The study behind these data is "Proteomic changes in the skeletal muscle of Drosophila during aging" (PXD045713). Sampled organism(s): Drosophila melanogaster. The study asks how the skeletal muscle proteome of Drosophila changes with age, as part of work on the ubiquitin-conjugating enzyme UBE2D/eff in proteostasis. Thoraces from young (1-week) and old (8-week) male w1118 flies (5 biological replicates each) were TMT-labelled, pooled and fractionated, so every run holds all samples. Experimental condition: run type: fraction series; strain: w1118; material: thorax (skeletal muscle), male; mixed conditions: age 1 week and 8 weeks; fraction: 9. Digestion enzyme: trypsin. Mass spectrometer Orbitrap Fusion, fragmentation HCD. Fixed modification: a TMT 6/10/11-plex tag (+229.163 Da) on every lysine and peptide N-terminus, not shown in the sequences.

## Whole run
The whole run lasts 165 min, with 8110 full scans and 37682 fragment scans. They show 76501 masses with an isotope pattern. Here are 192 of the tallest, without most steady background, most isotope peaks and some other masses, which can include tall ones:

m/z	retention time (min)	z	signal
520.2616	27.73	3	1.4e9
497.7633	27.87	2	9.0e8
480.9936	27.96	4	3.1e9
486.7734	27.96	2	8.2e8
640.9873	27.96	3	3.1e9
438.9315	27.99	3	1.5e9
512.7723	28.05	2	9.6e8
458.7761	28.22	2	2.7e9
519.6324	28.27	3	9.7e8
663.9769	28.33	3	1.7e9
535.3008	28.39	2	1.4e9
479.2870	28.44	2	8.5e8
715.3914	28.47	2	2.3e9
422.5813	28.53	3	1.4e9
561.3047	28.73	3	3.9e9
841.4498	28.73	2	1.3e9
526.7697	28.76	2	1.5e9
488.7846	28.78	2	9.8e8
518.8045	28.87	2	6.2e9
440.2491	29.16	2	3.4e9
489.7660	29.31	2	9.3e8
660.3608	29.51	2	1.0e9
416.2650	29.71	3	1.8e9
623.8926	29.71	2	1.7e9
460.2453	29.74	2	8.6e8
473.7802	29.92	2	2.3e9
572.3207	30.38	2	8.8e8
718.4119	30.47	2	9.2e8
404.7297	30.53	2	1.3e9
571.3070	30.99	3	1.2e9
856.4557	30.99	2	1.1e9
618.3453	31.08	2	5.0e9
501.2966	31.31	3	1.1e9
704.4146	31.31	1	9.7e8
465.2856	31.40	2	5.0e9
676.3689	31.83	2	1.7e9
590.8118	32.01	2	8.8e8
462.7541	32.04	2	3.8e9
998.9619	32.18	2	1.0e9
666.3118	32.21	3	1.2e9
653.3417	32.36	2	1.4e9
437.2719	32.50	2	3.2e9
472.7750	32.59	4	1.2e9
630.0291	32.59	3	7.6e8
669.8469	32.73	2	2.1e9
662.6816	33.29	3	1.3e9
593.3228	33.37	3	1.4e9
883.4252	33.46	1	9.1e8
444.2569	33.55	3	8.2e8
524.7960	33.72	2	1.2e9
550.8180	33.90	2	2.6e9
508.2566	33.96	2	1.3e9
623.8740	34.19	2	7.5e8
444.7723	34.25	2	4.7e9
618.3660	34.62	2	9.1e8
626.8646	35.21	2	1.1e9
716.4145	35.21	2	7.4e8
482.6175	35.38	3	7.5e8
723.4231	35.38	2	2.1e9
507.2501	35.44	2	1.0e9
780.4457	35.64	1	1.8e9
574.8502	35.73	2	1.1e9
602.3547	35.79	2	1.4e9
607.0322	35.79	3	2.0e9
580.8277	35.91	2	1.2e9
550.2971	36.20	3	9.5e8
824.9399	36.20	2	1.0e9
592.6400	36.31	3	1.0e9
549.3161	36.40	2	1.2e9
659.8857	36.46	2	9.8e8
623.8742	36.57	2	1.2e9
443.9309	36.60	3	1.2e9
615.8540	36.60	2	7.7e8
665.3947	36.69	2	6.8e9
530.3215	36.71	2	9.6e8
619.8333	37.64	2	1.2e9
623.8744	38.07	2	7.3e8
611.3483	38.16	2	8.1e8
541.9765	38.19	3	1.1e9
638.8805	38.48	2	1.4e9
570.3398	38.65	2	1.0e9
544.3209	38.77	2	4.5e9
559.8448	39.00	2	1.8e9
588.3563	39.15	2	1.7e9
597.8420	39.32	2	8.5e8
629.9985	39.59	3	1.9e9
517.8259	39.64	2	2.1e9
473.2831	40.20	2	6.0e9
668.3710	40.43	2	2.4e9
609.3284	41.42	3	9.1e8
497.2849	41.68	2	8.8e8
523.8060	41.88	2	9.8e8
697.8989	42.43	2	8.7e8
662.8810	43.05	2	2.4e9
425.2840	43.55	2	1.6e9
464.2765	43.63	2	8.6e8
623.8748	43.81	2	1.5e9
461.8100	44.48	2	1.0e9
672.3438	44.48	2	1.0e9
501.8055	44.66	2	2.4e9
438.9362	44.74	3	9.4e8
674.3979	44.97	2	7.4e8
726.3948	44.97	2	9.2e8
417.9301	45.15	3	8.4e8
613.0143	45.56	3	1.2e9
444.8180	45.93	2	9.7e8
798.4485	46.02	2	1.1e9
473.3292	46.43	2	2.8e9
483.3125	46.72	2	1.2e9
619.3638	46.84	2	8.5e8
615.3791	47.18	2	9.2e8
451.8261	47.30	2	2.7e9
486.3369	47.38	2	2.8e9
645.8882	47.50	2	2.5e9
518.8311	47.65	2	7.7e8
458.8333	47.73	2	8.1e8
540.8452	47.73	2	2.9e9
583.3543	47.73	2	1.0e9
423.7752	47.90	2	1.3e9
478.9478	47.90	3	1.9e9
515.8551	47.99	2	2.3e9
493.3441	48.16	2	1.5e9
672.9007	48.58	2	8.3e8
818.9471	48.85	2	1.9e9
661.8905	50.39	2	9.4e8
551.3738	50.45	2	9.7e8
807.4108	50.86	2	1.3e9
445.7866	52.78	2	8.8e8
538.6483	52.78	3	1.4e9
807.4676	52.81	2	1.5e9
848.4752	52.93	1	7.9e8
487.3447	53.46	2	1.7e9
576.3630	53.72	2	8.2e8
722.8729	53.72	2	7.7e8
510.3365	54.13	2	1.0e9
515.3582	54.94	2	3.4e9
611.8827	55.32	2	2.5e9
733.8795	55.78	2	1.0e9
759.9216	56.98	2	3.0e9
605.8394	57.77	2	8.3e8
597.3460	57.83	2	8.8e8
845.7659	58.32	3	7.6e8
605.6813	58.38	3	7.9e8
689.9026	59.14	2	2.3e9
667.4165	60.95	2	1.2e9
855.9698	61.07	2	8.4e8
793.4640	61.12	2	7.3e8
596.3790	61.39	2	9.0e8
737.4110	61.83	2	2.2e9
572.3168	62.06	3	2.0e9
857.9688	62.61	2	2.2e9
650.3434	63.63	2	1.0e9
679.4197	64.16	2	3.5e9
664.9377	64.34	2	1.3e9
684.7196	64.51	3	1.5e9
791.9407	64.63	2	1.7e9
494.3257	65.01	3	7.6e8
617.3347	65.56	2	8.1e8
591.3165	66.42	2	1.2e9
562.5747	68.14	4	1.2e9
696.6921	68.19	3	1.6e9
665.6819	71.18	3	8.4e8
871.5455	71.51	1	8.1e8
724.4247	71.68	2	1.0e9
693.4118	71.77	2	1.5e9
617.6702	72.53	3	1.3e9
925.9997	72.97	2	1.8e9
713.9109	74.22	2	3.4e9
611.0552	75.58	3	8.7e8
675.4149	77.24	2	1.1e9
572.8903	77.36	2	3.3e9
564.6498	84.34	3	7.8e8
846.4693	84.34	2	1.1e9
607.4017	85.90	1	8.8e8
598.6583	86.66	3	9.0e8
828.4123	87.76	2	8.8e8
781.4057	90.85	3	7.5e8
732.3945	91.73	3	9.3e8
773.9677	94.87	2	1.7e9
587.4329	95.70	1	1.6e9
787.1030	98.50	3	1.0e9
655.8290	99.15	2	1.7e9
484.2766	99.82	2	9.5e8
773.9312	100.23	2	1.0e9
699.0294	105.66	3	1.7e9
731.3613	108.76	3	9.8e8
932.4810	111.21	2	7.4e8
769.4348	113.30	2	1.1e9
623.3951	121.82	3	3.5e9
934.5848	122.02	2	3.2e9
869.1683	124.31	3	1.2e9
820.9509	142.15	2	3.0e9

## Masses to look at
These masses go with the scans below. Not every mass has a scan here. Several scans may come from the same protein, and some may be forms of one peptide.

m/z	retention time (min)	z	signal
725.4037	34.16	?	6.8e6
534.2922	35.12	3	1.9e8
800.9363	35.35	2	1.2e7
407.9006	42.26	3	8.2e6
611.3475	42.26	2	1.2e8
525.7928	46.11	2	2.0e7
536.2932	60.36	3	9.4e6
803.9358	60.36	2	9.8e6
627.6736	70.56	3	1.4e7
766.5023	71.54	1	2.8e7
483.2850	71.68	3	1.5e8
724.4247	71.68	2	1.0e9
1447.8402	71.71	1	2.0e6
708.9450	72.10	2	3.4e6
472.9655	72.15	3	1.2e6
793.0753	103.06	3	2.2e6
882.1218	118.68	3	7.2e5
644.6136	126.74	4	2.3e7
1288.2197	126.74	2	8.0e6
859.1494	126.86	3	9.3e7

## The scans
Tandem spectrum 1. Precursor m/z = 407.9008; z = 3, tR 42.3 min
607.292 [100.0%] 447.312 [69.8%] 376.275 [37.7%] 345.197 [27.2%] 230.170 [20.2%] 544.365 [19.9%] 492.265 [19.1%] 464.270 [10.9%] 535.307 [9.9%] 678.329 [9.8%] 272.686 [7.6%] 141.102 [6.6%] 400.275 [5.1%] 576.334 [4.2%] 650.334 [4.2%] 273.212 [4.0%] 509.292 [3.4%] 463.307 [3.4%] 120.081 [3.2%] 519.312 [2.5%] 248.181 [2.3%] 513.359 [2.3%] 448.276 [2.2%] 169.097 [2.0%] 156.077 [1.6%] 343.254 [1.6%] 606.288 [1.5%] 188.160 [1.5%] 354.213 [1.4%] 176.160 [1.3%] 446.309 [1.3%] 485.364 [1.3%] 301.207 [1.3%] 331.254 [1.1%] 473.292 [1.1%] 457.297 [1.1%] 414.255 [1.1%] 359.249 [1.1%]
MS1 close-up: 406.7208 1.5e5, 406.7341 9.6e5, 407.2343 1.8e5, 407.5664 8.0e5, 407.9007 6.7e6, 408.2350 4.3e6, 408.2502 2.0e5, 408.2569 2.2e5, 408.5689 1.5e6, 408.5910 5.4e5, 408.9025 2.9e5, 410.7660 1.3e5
ID: DFDAPAK [0.99]
Protein: Angiotensin-converting enzyme (Ance, Q10714)
Labelled peaks: 376.275 -> y(1)+, 447.312 -> y(2)+, 544.365 -> y(3)+, 272.686 -> y(3)++, 345.197 -> b(1)+, 492.265 -> b(2)+, 607.292 -> b(3)+, 678.329 -> b(4)+, 359.249 -> y(1)-NH3+, 464.270 -> a(2)+, 650.334 -> a(4)+, 141.102 -> int(AP-CO), 169.097 -> int(AP), 120.081 -> immonium F, 230.170 -> whole tag

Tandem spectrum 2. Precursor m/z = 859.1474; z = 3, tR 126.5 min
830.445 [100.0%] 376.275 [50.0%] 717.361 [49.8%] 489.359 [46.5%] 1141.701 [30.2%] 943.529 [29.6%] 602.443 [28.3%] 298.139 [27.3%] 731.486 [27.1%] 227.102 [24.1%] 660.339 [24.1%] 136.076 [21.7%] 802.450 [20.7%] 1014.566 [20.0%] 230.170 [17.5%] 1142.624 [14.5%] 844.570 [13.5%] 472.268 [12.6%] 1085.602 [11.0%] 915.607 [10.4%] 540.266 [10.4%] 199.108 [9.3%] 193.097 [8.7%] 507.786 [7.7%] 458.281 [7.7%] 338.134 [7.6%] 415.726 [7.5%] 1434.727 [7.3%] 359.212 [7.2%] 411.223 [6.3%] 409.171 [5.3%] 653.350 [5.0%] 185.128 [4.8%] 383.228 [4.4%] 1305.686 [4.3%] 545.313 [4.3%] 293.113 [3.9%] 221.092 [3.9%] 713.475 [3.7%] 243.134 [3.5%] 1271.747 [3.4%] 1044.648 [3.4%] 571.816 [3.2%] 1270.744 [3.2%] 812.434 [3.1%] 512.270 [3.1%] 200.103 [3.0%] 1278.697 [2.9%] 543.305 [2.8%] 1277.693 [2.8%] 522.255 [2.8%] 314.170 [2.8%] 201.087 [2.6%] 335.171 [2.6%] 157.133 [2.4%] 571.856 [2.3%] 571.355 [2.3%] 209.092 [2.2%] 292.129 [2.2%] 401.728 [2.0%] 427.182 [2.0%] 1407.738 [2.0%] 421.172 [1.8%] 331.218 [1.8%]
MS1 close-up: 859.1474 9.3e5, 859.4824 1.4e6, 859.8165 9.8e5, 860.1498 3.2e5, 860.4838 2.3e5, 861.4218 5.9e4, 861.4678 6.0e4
ID: EVSDGIIAAGYEPEALEILK [0.99]
Protein: Bifunctional purine biosynthesis protein ATIC (BEST:GH11240, Q9VC18)
Labelled peaks: 376.275 -> y(1)+, 489.359 -> y(2)+, 602.443 -> y(3)+, 731.486 -> y(4)+, 844.570 -> y(5)+, 915.607 -> y(6)+, 1044.648 -> y(7)+, 1141.701 -> y(8)+, 571.355 -> y(8)++, 1270.744 -> y(9)+, 359.212 -> b(1)+, 458.281 -> b(2)+, 545.313 -> b(3)+, 660.339 -> b(4)+, 717.361 -> b(5)+, 830.445 -> b(6)+, 943.529 -> b(7)+, 1014.566 -> b(8)+, 1085.602 -> b(9)+, 1142.624 -> b(10)+, 1305.686 -> b(11)+, 1434.727 -> b(12)+, 713.475 -> y(4)-H2O+, 812.434 -> b(6)-H2O+, 331.218 -> a(1)+, 802.450 -> a(6)+, 1277.693 -> a(11)+, 157.133 -> int(IA-CO), 185.128 -> int(IA), 193.097 -> int(GY-CO), 199.108 -> int(EP-CO), 200.103 -> int(AAG), 201.087 -> int(EA), 209.092 -> int(EP-H2O), 221.092 -> int(GY), 227.102 -> int(EP), 243.134 -> int(LE), 292.129 -> int(AGY), 293.113 -> int(YE), 298.139 -> int(PEA), 314.170 -> int(EAL), 411.223 -> int(PEAL), 421.172 -> int(AGYE), 427.182 -> int(EPEA), 540.266 -> int(PEALE), 653.350 -> int(PEALEI), 136.076 -> immonium Y, 230.170 -> whole tag, 571.856 -> y(8)++ M+1, 1271.747 -> y(9)+ M+1, 1278.697 -> a(11)+ M+1

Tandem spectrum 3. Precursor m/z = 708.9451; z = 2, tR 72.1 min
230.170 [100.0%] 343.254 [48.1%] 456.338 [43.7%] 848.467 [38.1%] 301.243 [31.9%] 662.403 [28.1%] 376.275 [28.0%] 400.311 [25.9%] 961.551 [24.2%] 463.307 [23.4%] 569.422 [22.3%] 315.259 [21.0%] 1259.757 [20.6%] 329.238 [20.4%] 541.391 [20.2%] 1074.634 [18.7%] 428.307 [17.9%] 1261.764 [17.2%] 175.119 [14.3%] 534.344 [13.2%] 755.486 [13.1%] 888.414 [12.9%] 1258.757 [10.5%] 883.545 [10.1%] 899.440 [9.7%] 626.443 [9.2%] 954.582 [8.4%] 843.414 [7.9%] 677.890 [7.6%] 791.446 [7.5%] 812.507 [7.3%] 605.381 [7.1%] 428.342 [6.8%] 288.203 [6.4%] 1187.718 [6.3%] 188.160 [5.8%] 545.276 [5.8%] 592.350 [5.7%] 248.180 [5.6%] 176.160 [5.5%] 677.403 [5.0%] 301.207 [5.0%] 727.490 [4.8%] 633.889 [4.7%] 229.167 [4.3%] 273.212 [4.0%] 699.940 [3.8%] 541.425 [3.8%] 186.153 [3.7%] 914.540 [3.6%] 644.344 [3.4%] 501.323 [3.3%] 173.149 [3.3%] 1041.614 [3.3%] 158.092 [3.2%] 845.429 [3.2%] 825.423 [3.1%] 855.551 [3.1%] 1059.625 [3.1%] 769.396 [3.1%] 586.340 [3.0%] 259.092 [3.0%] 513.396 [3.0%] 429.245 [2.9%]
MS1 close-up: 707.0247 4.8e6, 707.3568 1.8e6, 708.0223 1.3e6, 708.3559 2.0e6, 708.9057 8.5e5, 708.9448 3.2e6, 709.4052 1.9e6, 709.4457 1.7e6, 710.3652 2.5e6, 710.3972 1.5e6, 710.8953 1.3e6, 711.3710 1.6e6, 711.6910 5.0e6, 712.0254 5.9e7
ID: LLLGEGAASK [0.99]
Protein: Aquaporin (AQP, Q7KY01)
Labelled peaks: 376.275 -> y(1)+, 463.307 -> y(2)+, 534.344 -> y(3)+, 605.381 -> y(4)+, 662.403 -> y(5)+, 791.446 -> y(6)+, 848.467 -> y(7)+, 961.551 -> y(8)+, 1074.634 -> y(9)+, 343.254 -> b(1)+, 456.338 -> b(2)+, 569.422 -> b(3)+, 626.443 -> b(4)+, 755.486 -> b(5)+, 812.507 -> b(6)+, 883.545 -> b(7)+, 954.582 -> b(8)+, 1041.614 -> b(9)+, 315.259 -> a(1)+, 428.342 -> a(2)+, 541.425 -> a(3)+, 727.490 -> a(5)+, 855.551 -> a(7)+, 699.940 -> p-H2O++, 230.170 -> whole tag

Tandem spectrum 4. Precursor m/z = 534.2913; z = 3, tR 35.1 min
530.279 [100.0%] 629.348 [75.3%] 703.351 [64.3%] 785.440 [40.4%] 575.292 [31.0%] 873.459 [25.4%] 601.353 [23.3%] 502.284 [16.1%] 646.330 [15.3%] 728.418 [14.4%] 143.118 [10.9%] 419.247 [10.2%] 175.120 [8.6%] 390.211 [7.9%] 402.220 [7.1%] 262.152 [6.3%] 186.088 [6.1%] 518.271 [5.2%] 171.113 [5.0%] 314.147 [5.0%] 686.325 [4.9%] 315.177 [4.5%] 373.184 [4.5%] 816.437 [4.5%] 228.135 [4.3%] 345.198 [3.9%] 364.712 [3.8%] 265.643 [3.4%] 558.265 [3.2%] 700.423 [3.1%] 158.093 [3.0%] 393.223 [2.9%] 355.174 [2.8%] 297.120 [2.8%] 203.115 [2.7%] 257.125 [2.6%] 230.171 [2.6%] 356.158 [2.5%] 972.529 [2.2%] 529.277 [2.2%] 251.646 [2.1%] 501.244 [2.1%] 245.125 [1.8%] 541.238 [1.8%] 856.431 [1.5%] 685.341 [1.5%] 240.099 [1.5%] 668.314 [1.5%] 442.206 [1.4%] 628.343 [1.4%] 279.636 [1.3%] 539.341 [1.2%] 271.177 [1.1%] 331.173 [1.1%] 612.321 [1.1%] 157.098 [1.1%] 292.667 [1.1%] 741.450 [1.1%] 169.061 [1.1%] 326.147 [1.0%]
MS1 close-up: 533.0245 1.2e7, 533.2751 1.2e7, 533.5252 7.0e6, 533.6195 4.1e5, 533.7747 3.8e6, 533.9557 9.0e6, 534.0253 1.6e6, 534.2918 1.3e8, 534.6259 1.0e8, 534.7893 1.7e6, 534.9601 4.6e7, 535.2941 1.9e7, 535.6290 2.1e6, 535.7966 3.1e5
ID: DGQVVGIGAGQQSR [0.99]
Protein: Bifunctional purine biosynthesis protein ATIC (BEST:GH11240, Q9VC18)
Labelled peaks: 175.120 -> y(1)+, 262.152 -> y(2)+, 390.211 -> y(3)+, 518.271 -> y(4)+, 575.292 -> y(5)+, 646.330 -> y(6)+, 703.351 -> y(7)+, 816.437 -> y(8)+, 873.459 -> y(9)+, 972.529 -> y(10)+, 345.198 -> b(1)+, 402.220 -> b(2)+, 530.279 -> b(3)+, 629.348 -> b(4)+, 728.418 -> b(5)+, 785.440 -> b(6)+, 158.093 -> y(1)-NH3+, 245.125 -> y(2)-NH3+, 373.184 -> y(3)-NH3+, 501.244 -> y(4)-NH3+, 558.265 -> y(5)-NH3+, 279.636 -> y(5)-NH3++, 685.341 -> y(7)-H2O+, 686.325 -> y(7)-NH3+, 856.431 -> y(9)-NH3+, 612.321 -> b(4)-NH3+, 502.284 -> a(3)+, 601.353 -> a(4)+, 700.423 -> a(5)+, 143.118 -> int(GI-CO), 157.098 -> int(VG), 171.113 -> int(GI), 186.088 -> int(GQ), 228.135 -> int(QV), 257.125 -> int(QQ), 314.147 -> int(GQQ), 230.171 -> whole tag

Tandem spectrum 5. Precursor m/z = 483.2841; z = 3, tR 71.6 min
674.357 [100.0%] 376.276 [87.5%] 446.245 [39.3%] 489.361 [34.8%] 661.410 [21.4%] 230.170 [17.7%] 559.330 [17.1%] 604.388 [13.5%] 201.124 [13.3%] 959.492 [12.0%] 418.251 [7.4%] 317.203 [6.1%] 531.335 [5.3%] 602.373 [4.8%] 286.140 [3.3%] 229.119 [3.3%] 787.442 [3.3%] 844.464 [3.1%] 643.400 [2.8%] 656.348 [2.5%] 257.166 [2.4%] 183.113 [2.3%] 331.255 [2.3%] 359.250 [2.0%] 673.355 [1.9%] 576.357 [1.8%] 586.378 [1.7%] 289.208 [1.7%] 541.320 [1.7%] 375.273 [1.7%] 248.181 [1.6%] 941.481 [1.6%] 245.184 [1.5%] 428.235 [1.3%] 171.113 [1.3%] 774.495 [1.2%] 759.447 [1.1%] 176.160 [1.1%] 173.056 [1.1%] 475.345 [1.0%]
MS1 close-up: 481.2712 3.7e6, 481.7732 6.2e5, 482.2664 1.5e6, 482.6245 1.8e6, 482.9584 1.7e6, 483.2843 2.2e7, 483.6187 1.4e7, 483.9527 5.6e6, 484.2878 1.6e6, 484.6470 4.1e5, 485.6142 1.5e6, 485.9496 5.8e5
ID: SEIDLGDIK [0.99]
Protein: Annexin B9 (AnxB9, P22464)
Labelled peaks: 376.276 -> y(1)+, 489.361 -> y(2)+, 245.184 -> y(2)++, 604.388 -> y(3)+, 661.410 -> y(4)+, 774.495 -> y(5)+, 317.203 -> b(1)+, 446.245 -> b(2)+, 559.330 -> b(3)+, 674.357 -> b(4)+, 787.442 -> b(5)+, 844.464 -> b(6)+, 959.492 -> b(7)+, 359.250 -> y(1)-NH3+, 586.378 -> y(3)-H2O+, 643.400 -> y(4)-H2O+, 428.235 -> b(2)-H2O+, 541.320 -> b(3)-H2O+, 656.348 -> b(4)-H2O+, 941.481 -> b(7)-H2O+, 289.208 -> a(1)+, 418.251 -> a(2)+, 531.335 -> a(3)+, 759.447 -> a(5)+, 171.113 -> int(LG), 173.056 -> int(GD), 201.124 -> int(ID-CO), 229.119 -> int(ID), 286.140 -> int(DLG), 230.170 -> whole tag

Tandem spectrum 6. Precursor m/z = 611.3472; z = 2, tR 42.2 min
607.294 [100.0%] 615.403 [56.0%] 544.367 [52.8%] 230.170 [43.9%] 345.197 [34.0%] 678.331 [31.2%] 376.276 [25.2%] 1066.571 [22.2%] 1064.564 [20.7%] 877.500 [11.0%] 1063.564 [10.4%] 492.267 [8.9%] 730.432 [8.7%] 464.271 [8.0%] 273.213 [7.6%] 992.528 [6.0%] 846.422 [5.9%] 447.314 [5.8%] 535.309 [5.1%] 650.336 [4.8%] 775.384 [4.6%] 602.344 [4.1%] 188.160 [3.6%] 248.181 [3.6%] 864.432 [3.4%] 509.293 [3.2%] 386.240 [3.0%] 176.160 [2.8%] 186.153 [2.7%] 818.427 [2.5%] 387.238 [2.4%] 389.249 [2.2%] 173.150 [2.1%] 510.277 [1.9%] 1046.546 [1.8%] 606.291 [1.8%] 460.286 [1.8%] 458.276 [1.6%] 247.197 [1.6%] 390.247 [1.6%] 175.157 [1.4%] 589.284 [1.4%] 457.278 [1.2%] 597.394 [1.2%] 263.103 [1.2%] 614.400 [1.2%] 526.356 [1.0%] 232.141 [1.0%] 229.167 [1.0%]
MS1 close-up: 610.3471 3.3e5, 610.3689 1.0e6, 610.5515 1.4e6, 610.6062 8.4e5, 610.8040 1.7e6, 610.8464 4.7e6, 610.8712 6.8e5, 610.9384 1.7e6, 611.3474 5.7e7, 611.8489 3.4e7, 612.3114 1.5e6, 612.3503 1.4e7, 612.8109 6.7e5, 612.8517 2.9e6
The same neutral mass as scan 1, in a different charge state and at about the same time. Recurring here: that scan's b(1)+, b(2)+, b(3)+, b(4)+, y(1)+, y(2)+ and y(3)+.
ID: DFDAPAK [0.99]
Protein: Angiotensin-converting enzyme (Ance, Q10714)
Labelled peaks: 376.276 -> y(1)+, 447.314 -> y(2)+, 544.367 -> y(3)+, 615.403 -> y(4)+, 730.432 -> y(5)+, 877.500 -> y(6)+, 345.197 -> b(1)+, 492.267 -> b(2)+, 607.294 -> b(3)+, 678.331 -> b(4)+, 775.384 -> b(5)+, 846.422 -> b(6)+, 526.356 -> y(3)-H2O+, 597.394 -> y(4)-H2O+, 589.284 -> b(3)-H2O+, 464.271 -> a(2)+, 650.336 -> a(4)+, 818.427 -> a(6)+, 602.344 -> p-H2O++, 263.103 -> int(FD), 230.170 -> whole tag

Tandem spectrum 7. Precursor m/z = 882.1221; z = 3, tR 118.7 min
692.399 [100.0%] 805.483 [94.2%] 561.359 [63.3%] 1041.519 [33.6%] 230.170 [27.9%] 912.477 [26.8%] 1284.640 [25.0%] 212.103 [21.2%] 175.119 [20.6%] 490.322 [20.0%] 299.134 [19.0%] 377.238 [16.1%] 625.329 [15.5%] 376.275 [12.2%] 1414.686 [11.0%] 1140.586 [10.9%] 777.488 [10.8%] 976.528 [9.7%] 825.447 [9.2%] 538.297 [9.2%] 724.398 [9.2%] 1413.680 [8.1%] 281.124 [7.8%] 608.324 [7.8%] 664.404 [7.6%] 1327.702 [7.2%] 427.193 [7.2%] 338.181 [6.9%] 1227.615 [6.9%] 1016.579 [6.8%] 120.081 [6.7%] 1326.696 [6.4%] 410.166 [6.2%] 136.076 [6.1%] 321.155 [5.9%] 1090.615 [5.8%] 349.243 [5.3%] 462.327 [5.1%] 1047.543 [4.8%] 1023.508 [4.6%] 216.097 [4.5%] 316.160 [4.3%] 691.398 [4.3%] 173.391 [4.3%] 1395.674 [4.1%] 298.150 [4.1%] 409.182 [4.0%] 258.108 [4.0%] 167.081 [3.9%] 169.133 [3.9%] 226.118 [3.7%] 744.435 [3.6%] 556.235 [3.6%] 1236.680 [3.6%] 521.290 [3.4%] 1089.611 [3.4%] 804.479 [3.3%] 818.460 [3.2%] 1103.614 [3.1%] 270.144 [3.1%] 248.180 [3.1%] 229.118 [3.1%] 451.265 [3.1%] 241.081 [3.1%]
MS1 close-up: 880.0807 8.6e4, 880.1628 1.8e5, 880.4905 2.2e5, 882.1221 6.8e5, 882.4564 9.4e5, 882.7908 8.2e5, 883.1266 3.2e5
ID: FIAMLPNSQEGSVESTVSSLYR [0.99]
Protein: Protein gone early (goe, Q9XZ14)
Labelled peaks: 175.119 -> y(1)+, 338.181 -> y(2)+, 451.265 -> y(3)+, 538.297 -> y(4)+, 625.329 -> y(5)+, 724.398 -> y(6)+, 825.447 -> y(7)+, 912.477 -> y(8)+, 1041.519 -> y(9)+, 1140.586 -> y(10)+, 1227.615 -> y(11)+, 1284.640 -> y(12)+, 1413.680 -> y(13)+, 377.238 -> b(1)+, 490.322 -> b(2)+, 561.359 -> b(3)+, 692.399 -> b(4)+, 805.483 -> b(5)+, 1016.579 -> b(7)+, 1103.614 -> b(8)+, 321.155 -> y(2)-NH3+, 1023.508 -> y(9)-H2O+, 1395.674 -> y(13)-H2O+, 349.243 -> a(1)+, 462.327 -> a(2)+, 664.404 -> a(4)+, 777.488 -> a(5)+, 212.103 -> int(PN), 216.097 -> int(SQ), 229.118 -> int(VE), 258.108 -> int(QE), 281.124 -> int(PNS-H2O), 299.134 -> int(PNS), 427.193 -> int(PNSQ), 556.235 -> int(PNSQE), 120.081 -> immonium F, 136.076 -> immonium Y, 230.170 -> whole tag, 1414.686 -> y(13)+ M+1

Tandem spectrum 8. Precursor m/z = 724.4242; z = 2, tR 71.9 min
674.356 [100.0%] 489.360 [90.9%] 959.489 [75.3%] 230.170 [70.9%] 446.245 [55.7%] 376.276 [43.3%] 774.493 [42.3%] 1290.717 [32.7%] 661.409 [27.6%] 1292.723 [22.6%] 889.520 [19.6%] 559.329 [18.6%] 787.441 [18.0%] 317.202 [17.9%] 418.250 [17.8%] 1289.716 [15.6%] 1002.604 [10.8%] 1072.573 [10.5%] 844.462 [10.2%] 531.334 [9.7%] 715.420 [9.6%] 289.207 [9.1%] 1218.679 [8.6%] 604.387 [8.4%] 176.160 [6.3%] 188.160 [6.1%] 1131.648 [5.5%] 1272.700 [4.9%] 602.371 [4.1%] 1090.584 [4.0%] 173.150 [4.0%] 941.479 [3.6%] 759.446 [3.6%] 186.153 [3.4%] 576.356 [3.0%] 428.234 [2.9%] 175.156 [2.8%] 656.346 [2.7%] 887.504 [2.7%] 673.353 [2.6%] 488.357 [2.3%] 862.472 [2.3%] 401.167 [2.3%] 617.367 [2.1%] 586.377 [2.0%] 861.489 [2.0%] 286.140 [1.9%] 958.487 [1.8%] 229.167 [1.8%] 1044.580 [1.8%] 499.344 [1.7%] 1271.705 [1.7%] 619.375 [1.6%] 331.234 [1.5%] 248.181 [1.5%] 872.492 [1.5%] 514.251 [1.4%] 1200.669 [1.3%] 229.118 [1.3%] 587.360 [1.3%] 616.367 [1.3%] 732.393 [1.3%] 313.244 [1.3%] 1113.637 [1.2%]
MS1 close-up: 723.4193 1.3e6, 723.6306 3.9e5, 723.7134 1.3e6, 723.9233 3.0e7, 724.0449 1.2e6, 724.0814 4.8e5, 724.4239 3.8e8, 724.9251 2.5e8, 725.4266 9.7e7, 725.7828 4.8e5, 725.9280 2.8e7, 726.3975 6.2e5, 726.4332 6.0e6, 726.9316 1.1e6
Same neutral mass as scan 5, at another charge and at about the same time. The peaks in common include that scan's b(5)+, b(6)+, b(7)+, y(1)+, y(2)+, y(3)+, y(4)+ and y(5)+.
ID: SEIDLGDIK [0.99]
Protein: Annexin B9 (AnxB9, P22464)
Labelled peaks: 376.276 -> y(1)+, 489.360 -> y(2)+, 604.387 -> y(3)+, 661.409 -> y(4)+, 774.493 -> y(5)+, 889.520 -> y(6)+, 1002.604 -> y(7)+, 1131.648 -> y(8)+, 317.202 -> b(1)+, 446.245 -> b(2)+, 559.329 -> b(3)+, 674.356 -> b(4)+, 787.441 -> b(5)+, 844.462 -> b(6)+, 959.489 -> b(7)+, 1072.573 -> b(8)+, 586.377 -> y(3)-H2O+, 587.360 -> y(3)-NH3+, 872.492 -> y(6)-NH3+, 1113.637 -> y(8)-H2O+, 428.234 -> b(2)-H2O+, 656.346 -> b(4)-H2O+, 941.479 -> b(7)-H2O+, 289.207 -> a(1)+, 418.250 -> a(2)+, 531.334 -> a(3)+, 759.446 -> a(5)+, 1044.580 -> a(8)+, 715.420 -> p-H2O++, 229.118 -> int(ID), 286.140 -> int(DLG), 401.167 -> int(DLGD), 230.170 -> whole tag

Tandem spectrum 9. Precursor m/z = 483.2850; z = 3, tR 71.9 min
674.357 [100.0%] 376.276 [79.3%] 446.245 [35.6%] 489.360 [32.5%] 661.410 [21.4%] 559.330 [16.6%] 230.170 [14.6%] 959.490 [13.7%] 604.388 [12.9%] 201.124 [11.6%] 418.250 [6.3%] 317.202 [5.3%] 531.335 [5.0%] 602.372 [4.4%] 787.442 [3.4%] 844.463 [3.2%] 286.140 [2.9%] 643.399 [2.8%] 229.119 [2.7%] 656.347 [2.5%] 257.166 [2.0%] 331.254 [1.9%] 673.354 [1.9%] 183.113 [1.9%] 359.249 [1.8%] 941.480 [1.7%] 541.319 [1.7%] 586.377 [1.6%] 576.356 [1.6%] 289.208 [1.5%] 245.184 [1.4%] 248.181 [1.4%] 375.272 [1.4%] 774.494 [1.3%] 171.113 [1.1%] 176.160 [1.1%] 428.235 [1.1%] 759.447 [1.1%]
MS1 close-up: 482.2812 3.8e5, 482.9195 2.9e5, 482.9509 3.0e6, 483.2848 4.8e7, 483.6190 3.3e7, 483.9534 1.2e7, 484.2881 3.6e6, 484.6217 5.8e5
Same neutral mass as scan 8, in a different charge state and at about the same time. Recurring here: that scan's b(5)+, b(6)+, b(7)+, y(1)+, y(2)+, y(3)+, y(4)+ and y(5)+.
ID: SEIDLGDIK [0.99]
Protein: Annexin B9 (AnxB9, P22464)
Labelled peaks: 376.276 -> y(1)+, 489.360 -> y(2)+, 245.184 -> y(2)++, 604.388 -> y(3)+, 661.410 -> y(4)+, 774.494 -> y(5)+, 317.202 -> b(1)+, 446.245 -> b(2)+, 559.330 -> b(3)+, 674.357 -> b(4)+, 787.442 -> b(5)+, 844.463 -> b(6)+, 959.490 -> b(7)+, 359.249 -> y(1)-NH3+, 586.377 -> y(3)-H2O+, 643.399 -> y(4)-H2O+, 428.235 -> b(2)-H2O+, 541.319 -> b(3)-H2O+, 656.347 -> b(4)-H2O+, 941.480 -> b(7)-H2O+, 289.208 -> a(1)+, 418.250 -> a(2)+, 531.335 -> a(3)+, 759.447 -> a(5)+, 171.113 -> int(LG), 201.124 -> int(ID-CO), 229.119 -> int(ID), 286.140 -> int(DLG), 230.170 -> whole tag

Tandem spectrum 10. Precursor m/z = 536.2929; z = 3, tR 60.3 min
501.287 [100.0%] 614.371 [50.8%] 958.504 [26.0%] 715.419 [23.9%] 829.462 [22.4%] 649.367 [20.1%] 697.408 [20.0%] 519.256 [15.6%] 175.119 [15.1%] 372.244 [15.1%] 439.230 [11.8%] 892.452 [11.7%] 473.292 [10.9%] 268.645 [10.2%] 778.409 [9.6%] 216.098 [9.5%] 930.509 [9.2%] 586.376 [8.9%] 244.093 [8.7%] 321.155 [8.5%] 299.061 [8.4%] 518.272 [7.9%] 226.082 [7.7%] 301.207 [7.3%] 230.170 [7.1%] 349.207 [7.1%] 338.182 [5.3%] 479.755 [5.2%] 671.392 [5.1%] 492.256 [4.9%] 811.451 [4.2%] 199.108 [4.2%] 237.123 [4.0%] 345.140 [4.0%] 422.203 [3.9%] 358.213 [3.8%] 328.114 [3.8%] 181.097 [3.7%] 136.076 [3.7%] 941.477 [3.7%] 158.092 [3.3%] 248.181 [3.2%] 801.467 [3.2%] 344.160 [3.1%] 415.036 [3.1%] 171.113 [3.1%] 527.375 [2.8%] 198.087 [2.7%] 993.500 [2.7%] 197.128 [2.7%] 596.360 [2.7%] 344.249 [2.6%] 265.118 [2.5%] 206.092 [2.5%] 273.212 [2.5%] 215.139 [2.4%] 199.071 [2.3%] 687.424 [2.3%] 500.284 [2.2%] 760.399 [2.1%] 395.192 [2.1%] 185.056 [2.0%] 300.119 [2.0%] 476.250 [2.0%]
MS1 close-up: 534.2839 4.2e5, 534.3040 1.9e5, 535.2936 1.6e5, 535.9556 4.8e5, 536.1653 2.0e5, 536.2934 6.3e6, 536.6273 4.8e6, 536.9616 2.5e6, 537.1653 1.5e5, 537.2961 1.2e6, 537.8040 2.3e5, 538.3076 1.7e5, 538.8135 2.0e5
ID: AAEITNEIPTYR [0.99]
Protein: FI18814p1 (Dmel\CG32017, Q8IM93)
Labelled peaks: 175.119 -> y(1)+, 338.182 -> y(2)+, 439.230 -> y(3)+, 268.645 -> y(4)++, 649.367 -> y(5)+, 778.409 -> y(6)+, 892.452 -> y(7)+, 993.500 -> y(8)+, 301.207 -> b(1)+, 372.244 -> b(2)+, 501.287 -> b(3)+, 614.371 -> b(4)+, 715.419 -> b(5)+, 829.462 -> b(6)+, 958.504 -> b(7)+, 158.092 -> y(1)-NH3+, 321.155 -> y(2)-NH3+, 422.203 -> y(3)-NH3+, 518.272 -> y(4)-H2O+, 519.256 -> y(4)-NH3+, 760.399 -> y(6)-H2O+, 596.360 -> b(4)-H2O+, 697.408 -> b(5)-H2O+, 811.451 -> b(6)-H2O+, 941.477 -> b(7)-NH3+, 273.212 -> a(1)+, 344.249 -> a(2)+, 473.292 -> a(3)+, 586.376 -> a(4)+, 687.424 -> a(5)+, 801.467 -> a(6)+, 930.509 -> a(7)+, 171.113 -> int(PT-CO), 181.097 -> int(PT-H2O), 197.128 -> int(IT-H2O), 198.087 -> int(TN-H2O), 199.108 -> int(PT), 215.139 -> int(IT), 216.098 -> int(TN), 226.082 -> int(NE-H2O), 237.123 -> int(TY-CO), 244.093 -> int(NE), 265.118 -> int(TY), 345.140 -> int(TNE), 136.076 -> immonium Y, 230.170 -> whole tag

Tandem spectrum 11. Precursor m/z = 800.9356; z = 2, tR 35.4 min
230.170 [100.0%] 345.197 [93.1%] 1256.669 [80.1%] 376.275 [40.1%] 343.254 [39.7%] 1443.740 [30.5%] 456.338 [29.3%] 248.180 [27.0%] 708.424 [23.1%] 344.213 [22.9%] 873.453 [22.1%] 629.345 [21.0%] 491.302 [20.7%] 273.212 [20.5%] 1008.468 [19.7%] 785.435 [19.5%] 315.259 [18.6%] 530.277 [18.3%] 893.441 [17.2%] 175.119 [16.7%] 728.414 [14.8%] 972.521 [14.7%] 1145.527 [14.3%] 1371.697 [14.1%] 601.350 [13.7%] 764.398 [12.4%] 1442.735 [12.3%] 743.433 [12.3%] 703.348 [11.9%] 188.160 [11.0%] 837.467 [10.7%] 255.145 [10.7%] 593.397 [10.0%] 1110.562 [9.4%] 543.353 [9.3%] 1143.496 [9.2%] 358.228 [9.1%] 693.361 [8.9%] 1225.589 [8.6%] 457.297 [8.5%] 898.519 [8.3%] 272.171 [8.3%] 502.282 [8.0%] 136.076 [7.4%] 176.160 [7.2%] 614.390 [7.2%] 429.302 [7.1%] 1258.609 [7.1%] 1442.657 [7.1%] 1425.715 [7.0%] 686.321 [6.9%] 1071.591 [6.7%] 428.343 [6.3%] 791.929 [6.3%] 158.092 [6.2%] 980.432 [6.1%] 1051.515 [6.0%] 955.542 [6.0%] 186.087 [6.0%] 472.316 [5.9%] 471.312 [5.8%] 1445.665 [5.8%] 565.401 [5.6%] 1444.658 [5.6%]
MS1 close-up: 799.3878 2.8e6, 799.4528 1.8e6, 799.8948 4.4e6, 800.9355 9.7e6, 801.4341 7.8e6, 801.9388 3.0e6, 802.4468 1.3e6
Same neutral mass as scan 4, at another charge and at about the same time. Recurring here: that scan's b(3)+, b(4)+, b(5)+, b(6)+, y(1)+, y(7)+, y(9)+ and y(10)+.
ID: DGQVVGIGAGQQSR [0.98]
Protein: Bifunctional purine biosynthesis protein ATIC (BEST:GH11240, Q9VC18)
Labelled peaks: 175.119 -> y(1)+, 703.348 -> y(7)+, 873.453 -> y(9)+, 972.521 -> y(10)+, 1071.591 -> y(11)+, 1256.669 -> y(13)+, 345.197 -> b(1)+, 530.277 -> b(3)+, 629.345 -> b(4)+, 728.414 -> b(5)+, 785.435 -> b(6)+, 898.519 -> b(7)+, 955.542 -> b(8)+, 158.092 -> y(1)-NH3+, 686.321 -> y(7)-NH3+, 502.282 -> a(3)+, 601.350 -> a(4)+, 791.929 -> p-H2O++, 186.087 -> int(GAG), 230.170 -> whole tag
Another precursor seems to contribute: LLHDEASDDK (2+), giving 376.275 -> y(1)+, 456.338 -> b(2)+, 491.302 -> y(2)+, 593.397 -> b(3)+, 693.361 -> y(4)+, 708.424 -> b(4)+, 764.398 -> y(5)+, 837.467 -> b(5)+, 893.441 -> y(6)+, 1008.468 -> y(7)+, 1110.562 -> b(8)+, 1145.527 -> y(8)+, 1225.589 -> b(9)+, 1258.609 -> y(9)+

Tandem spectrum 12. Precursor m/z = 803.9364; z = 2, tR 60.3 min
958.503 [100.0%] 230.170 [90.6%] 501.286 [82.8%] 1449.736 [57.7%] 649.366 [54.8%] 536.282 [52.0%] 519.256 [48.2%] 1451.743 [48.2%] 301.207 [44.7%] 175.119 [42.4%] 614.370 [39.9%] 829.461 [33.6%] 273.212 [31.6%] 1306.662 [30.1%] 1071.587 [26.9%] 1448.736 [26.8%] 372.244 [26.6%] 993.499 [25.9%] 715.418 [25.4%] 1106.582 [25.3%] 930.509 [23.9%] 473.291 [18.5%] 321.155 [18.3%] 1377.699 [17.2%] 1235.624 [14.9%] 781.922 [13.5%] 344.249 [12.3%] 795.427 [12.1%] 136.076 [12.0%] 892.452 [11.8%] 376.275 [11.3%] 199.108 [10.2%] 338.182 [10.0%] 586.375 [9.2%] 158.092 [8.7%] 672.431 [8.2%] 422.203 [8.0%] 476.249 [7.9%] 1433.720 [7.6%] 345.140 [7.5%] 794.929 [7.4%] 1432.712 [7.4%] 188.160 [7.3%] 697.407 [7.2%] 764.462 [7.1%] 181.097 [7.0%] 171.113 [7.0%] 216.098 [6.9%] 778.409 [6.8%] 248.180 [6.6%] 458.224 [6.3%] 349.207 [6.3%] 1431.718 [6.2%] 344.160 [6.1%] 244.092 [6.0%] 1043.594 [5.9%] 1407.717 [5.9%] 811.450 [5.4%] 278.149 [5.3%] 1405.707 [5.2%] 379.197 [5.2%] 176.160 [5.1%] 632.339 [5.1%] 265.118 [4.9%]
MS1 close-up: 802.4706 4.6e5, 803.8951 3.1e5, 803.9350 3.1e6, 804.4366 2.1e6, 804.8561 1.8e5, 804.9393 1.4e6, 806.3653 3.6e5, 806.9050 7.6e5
The same neutral mass as scan 10, in a different charge state and at about the same time. Recurring here: scan 10's b(6)+, b(7)+, y(1)+, y(2)+, y(5)+, y(6)+, y(7)+ and y(8)+.
ID: AAEITNEIPTYR [0.99]
Protein: FI18814p1 (Dmel\CG32017, Q8IM93)
Labelled peaks: 175.119 -> y(1)+, 338.182 -> y(2)+, 536.282 -> y(4)+, 649.366 -> y(5)+, 778.409 -> y(6)+, 892.452 -> y(7)+, 993.499 -> y(8)+, 1106.582 -> y(9)+, 1235.624 -> y(10)+, 1306.662 -> y(11)+, 301.207 -> b(1)+, 372.244 -> b(2)+, 501.286 -> b(3)+, 614.370 -> b(4)+, 715.418 -> b(5)+, 829.461 -> b(6)+, 958.503 -> b(7)+, 1071.587 -> b(8)+, 158.092 -> y(1)-NH3+, 321.155 -> y(2)-NH3+, 422.203 -> y(3)-NH3+, 519.256 -> y(4)-NH3+, 632.339 -> y(5)-NH3+, 697.407 -> b(5)-H2O+, 811.450 -> b(6)-H2O+, 273.212 -> a(1)+, 344.249 -> a(2)+, 473.291 -> a(3)+, 586.375 -> a(4)+, 930.509 -> a(7)+, 1043.594 -> a(8)+, 794.929 -> p-H2O++, 795.427 -> p-NH3++, 171.113 -> int(PT-CO), 181.097 -> int(PT-H2O), 199.108 -> int(PT), 216.098 -> int(TN), 244.092 -> int(NE), 265.118 -> int(TY), 345.140 -> int(TNE), 458.224 -> int(EITN), 136.076 -> immonium Y, 230.170 -> whole tag

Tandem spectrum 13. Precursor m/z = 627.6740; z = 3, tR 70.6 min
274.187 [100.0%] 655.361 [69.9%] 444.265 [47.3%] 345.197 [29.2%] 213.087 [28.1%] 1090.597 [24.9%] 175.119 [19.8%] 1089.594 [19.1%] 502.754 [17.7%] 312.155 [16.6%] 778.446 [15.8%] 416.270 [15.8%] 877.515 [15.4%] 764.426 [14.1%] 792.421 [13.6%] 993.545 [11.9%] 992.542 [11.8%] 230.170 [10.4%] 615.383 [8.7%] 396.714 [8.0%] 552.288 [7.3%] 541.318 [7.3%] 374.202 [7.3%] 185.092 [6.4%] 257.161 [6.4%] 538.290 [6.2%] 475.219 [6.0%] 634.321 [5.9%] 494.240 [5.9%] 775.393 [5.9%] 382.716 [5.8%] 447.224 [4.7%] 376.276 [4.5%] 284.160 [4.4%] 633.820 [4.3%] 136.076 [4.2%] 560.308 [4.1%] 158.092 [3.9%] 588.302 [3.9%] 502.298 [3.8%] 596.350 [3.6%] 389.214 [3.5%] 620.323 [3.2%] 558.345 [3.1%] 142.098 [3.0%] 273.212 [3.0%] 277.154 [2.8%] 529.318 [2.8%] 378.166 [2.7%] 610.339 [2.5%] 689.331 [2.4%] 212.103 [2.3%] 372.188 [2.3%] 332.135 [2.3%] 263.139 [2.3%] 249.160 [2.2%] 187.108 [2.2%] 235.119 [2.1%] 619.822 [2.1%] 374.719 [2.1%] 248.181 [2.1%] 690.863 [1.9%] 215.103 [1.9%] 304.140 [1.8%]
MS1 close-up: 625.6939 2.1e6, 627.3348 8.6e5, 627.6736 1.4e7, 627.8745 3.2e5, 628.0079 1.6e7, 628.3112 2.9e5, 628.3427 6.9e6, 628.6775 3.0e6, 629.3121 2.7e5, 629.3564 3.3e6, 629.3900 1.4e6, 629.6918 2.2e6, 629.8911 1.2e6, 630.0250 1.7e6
ID: DVPNHPDVYLIDVR [0.99]
Protein: Rhodanese domain-containing protein CG4456 (CG4456, P22978)
Labelled peaks: 175.119 -> y(1)+, 274.187 -> y(2)+, 389.214 -> y(3)+, 502.298 -> y(4)+, 615.383 -> y(5)+, 778.446 -> y(6)+, 877.515 -> y(7)+, 992.542 -> y(8)+, 1089.594 -> y(9)+, 345.197 -> b(1)+, 444.265 -> b(2)+, 541.318 -> b(3)+, 655.361 -> b(4)+, 792.421 -> b(5)+, 396.714 -> b(5)++, 502.754 -> b(7)++, 552.288 -> b(8)++, 633.820 -> b(9)++, 158.092 -> y(1)-NH3+, 257.161 -> y(2)-NH3+, 372.188 -> y(3)-NH3+, 775.393 -> b(5)-NH3+, 494.240 -> b(7)-NH3++, 416.270 -> a(2)+, 764.426 -> a(5)+, 185.092 -> int(PD-CO), 187.108 -> int(DV-CO), 212.103 -> int(PN), 213.087 -> int(PD), 215.103 -> int(DV), 235.119 -> int(HP), 249.160 -> int(YL-CO), 263.139 -> int(VY), 277.154 -> int(YL), 312.155 -> int(PDV), 378.166 -> int(DVY), 475.219 -> int(PDVY), 588.302 -> int(PDVYL), 136.076 -> immonium Y, 230.170 -> whole tag, 634.321 -> b(9)++ M+1, 993.545 -> y(8)+ M+1, 1090.597 -> y(9)+ M+1

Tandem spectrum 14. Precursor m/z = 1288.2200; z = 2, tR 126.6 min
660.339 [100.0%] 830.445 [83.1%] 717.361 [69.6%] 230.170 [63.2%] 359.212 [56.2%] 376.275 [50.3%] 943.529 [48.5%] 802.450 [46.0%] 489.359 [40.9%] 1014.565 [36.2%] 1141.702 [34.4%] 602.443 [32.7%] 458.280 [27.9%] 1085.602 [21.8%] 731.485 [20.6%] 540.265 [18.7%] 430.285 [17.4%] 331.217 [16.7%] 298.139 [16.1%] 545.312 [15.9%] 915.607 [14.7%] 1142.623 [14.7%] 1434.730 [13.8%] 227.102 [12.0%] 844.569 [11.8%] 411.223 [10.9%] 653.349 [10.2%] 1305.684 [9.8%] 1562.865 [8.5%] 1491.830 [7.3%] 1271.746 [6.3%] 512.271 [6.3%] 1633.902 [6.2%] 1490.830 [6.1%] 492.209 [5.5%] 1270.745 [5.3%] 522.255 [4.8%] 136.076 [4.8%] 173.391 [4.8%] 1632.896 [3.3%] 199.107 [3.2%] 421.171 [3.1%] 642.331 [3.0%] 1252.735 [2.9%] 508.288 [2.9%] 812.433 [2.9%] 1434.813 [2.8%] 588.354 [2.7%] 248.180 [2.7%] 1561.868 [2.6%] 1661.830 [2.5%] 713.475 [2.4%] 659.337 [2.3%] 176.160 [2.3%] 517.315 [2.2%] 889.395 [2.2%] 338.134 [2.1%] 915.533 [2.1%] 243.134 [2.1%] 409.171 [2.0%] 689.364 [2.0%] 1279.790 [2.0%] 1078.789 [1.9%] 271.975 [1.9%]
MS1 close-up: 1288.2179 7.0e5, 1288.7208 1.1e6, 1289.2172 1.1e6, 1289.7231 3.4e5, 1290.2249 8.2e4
The same neutral mass as scan 2, in a different charge state and at about the same time. The peaks in common include that scan's y(1)+, y(2)+, y(3)+, y(4)+, y(5)+, y(6)+, y(8)+ and y(9)+.
ID: EVSDGIIAAGYEPEALEILK [0.99]
Protein: Bifunctional purine biosynthesis protein ATIC (BEST:GH11240, Q9VC18)
Labelled peaks: 376.275 -> y(1)+, 489.359 -> y(2)+, 602.443 -> y(3)+, 731.485 -> y(4)+, 844.569 -> y(5)+, 915.607 -> y(6)+, 1141.702 -> y(8)+, 1270.745 -> y(9)+, 1490.830 -> y(11)+, 1561.868 -> y(12)+, 1632.896 -> y(13)+, 359.212 -> b(1)+, 458.280 -> b(2)+, 545.312 -> b(3)+, 660.339 -> b(4)+, 717.361 -> b(5)+, 830.445 -> b(6)+, 943.529 -> b(7)+, 1014.565 -> b(8)+, 1085.602 -> b(9)+, 1142.623 -> b(10)+, 1305.684 -> b(11)+, 1434.730 -> b(12)+, 713.475 -> y(4)-H2O+, 1252.735 -> y(9)-H2O+, 642.331 -> b(4)-H2O+, 812.433 -> b(6)-H2O+, 331.217 -> a(1)+, 430.285 -> a(2)+, 517.315 -> a(3)+, 689.364 -> a(5)+, 802.450 -> a(6)+, 915.533 -> a(7)+, 199.107 -> int(EP-CO), 227.102 -> int(EP), 243.134 -> int(LE), 298.139 -> int(PEA), 411.223 -> int(PEAL), 421.171 -> int(AGYE), 540.265 -> int(PEALE), 653.349 -> int(PEALEI), 136.076 -> immonium Y, 230.170 -> whole tag, 1271.746 -> y(9)+ M+1, 1491.830 -> y(11)+ M+1, 1633.902 -> y(13)+ M+1

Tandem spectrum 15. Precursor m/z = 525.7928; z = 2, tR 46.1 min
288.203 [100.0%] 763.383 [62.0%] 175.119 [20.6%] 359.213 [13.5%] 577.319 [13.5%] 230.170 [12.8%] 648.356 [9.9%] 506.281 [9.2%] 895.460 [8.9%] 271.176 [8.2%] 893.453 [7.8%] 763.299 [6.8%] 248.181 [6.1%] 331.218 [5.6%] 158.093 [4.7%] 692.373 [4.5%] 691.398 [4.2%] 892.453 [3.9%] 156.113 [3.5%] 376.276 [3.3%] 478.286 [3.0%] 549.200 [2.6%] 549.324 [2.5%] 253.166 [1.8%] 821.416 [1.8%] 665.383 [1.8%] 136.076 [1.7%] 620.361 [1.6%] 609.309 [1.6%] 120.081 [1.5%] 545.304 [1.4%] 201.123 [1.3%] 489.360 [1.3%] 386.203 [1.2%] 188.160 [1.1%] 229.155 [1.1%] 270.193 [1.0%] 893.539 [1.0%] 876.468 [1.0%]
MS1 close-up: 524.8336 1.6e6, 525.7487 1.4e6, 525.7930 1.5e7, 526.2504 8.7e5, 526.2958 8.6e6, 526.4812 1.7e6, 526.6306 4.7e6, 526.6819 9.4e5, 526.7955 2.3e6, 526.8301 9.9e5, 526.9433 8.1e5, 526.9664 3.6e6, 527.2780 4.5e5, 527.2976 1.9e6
ID: EFAADLR [0.99]
Protein: Protein purity of essence (poe, Q9VLT5)
Labelled peaks: 175.119 -> y(1)+, 288.203 -> y(2)+, 545.304 -> y(5)+, 692.373 -> y(6)+, 359.213 -> b(1)+, 506.281 -> b(2)+, 577.319 -> b(3)+, 648.356 -> b(4)+, 763.383 -> b(5)+, 876.468 -> b(6)+, 158.093 -> y(1)-NH3+, 270.193 -> y(2)-H2O+, 271.176 -> y(2)-NH3+, 386.203 -> y(3)-NH3+, 331.218 -> a(1)+, 478.286 -> a(2)+, 549.324 -> a(3)+, 620.361 -> a(4)+, 120.081 -> immonium F, 230.170 -> whole tag

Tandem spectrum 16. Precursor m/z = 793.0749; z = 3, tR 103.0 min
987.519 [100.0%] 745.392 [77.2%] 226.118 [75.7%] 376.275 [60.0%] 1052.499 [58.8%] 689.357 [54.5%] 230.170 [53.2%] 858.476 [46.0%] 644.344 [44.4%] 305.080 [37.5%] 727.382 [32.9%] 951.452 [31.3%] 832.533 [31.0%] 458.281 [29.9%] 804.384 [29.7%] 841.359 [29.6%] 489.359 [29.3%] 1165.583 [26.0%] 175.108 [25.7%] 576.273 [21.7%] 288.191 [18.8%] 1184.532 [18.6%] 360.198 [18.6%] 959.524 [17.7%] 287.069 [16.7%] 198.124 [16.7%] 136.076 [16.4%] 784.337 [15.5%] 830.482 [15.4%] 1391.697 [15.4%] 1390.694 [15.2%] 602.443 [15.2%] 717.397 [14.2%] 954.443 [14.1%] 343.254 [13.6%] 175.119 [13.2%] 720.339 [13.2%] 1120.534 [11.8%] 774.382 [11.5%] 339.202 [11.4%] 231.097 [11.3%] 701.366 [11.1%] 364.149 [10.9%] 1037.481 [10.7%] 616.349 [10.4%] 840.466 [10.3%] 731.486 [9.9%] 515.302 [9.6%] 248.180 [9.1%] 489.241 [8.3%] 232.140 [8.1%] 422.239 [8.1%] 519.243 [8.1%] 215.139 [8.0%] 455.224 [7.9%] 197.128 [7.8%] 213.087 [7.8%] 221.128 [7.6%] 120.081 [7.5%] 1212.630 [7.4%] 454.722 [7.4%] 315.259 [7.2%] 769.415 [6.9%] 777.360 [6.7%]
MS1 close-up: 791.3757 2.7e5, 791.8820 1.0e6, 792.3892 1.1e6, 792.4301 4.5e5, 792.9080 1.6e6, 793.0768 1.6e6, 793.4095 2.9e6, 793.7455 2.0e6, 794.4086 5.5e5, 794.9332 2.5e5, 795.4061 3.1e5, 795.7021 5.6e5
ID: LDGETLEPQITFDLSEQGR [0.99]
Protein: Nuclear RNA export factor 1 (sbr, Q9U1H9)
Labelled peaks: 175.119 -> y(1)+, 232.140 -> y(2)+, 360.198 -> y(3)+, 489.241 -> y(4)+, 576.273 -> y(5)+, 689.357 -> y(6)+, 804.384 -> y(7)+, 951.452 -> y(8)+, 1052.499 -> y(9)+, 1165.583 -> y(10)+, 1390.694 -> y(12)+, 343.254 -> b(1)+, 458.281 -> b(2)+, 515.302 -> b(3)+, 644.344 -> b(4)+, 745.392 -> b(5)+, 858.476 -> b(6)+, 987.519 -> b(7)+, 1212.630 -> b(9)+, 727.382 -> b(5)-H2O+, 840.466 -> b(6)-H2O+, 315.259 -> a(1)+, 616.349 -> a(4)+, 717.397 -> a(5)+, 830.482 -> a(6)+, 959.524 -> a(7)+, 197.128 -> int(TL-H2O), 198.124 -> int(PQ-CO), 213.087 -> int(ET-H2O), 215.139 -> int(TL), 226.118 -> int(PQ), 231.097 -> int(ET), 339.202 -> int(PQI), 364.149 -> int(TFD), 120.081 -> immonium F, 230.170 -> whole tag, 1391.697 -> y(12)+ M+1

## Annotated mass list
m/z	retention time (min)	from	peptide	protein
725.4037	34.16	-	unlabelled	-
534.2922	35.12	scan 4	DGQVVGIGAGQQSR	Bifunctional purine biosynthesis protein ATIC (Q9VC18)
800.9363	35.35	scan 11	DGQVVGIGAGQQSR	Bifunctional purine biosynthesis protein ATIC (Q9VC18)
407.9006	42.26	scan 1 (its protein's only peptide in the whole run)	DFDAPAK	Ance (rests on one peptide)
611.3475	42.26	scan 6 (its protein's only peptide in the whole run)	DFDAPAK	Ance (rests on one peptide)
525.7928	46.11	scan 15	EFAADLR	poe
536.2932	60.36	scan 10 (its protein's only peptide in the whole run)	AAEITNEIPTYR	FI18814p1 (Q8IM93) (rests on one peptide)
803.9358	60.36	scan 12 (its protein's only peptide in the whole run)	AAEITNEIPTYR	FI18814p1 (Q8IM93) (rests on one peptide)
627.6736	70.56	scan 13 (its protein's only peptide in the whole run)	DVPNHPDVYLIDVR	CG4456 (rests on one peptide)
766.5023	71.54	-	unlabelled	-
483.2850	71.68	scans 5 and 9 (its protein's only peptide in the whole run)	SEIDLGDIK	AnxB9 (rests on one peptide)
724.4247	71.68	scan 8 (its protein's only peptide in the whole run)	SEIDLGDIK	AnxB9 (rests on one peptide)
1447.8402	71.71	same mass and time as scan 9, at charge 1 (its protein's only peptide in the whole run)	SEIDLGDIK	AnxB9 (rests on one peptide)
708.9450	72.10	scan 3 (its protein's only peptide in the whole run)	LLLGEGAASK	AQP (rests on one peptide)
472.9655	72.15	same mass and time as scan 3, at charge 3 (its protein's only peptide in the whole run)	LLLGEGAASK	AQP (rests on one peptide)
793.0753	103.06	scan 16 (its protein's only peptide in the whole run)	LDGETLEPQITFDLSEQGR	sbr (rests on one peptide)
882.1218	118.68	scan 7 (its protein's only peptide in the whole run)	FIAMLPNSQEGSVESTVSSLYR	goe (rests on one peptide)
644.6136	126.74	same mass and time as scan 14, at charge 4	EVSDGIIAAGYEPEALEILK	Bifunctional purine biosynthesis protein ATIC (Q9VC18)
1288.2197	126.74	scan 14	EVSDGIIAAGYEPEALEILK	Bifunctional purine biosynthesis protein ATIC (Q9VC18)
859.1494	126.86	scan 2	EVSDGIIAAGYEPEALEILK	Bifunctional purine biosynthesis protein ATIC (Q9VC18)

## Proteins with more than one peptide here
- Scans 2, 4, 11 and 14: 2 peptides of Bifunctional purine biosynthesis protein ATIC (BEST:GH11240, Q9VC18). These scans cover residues 334-353 and 436-449 of its 590 residues.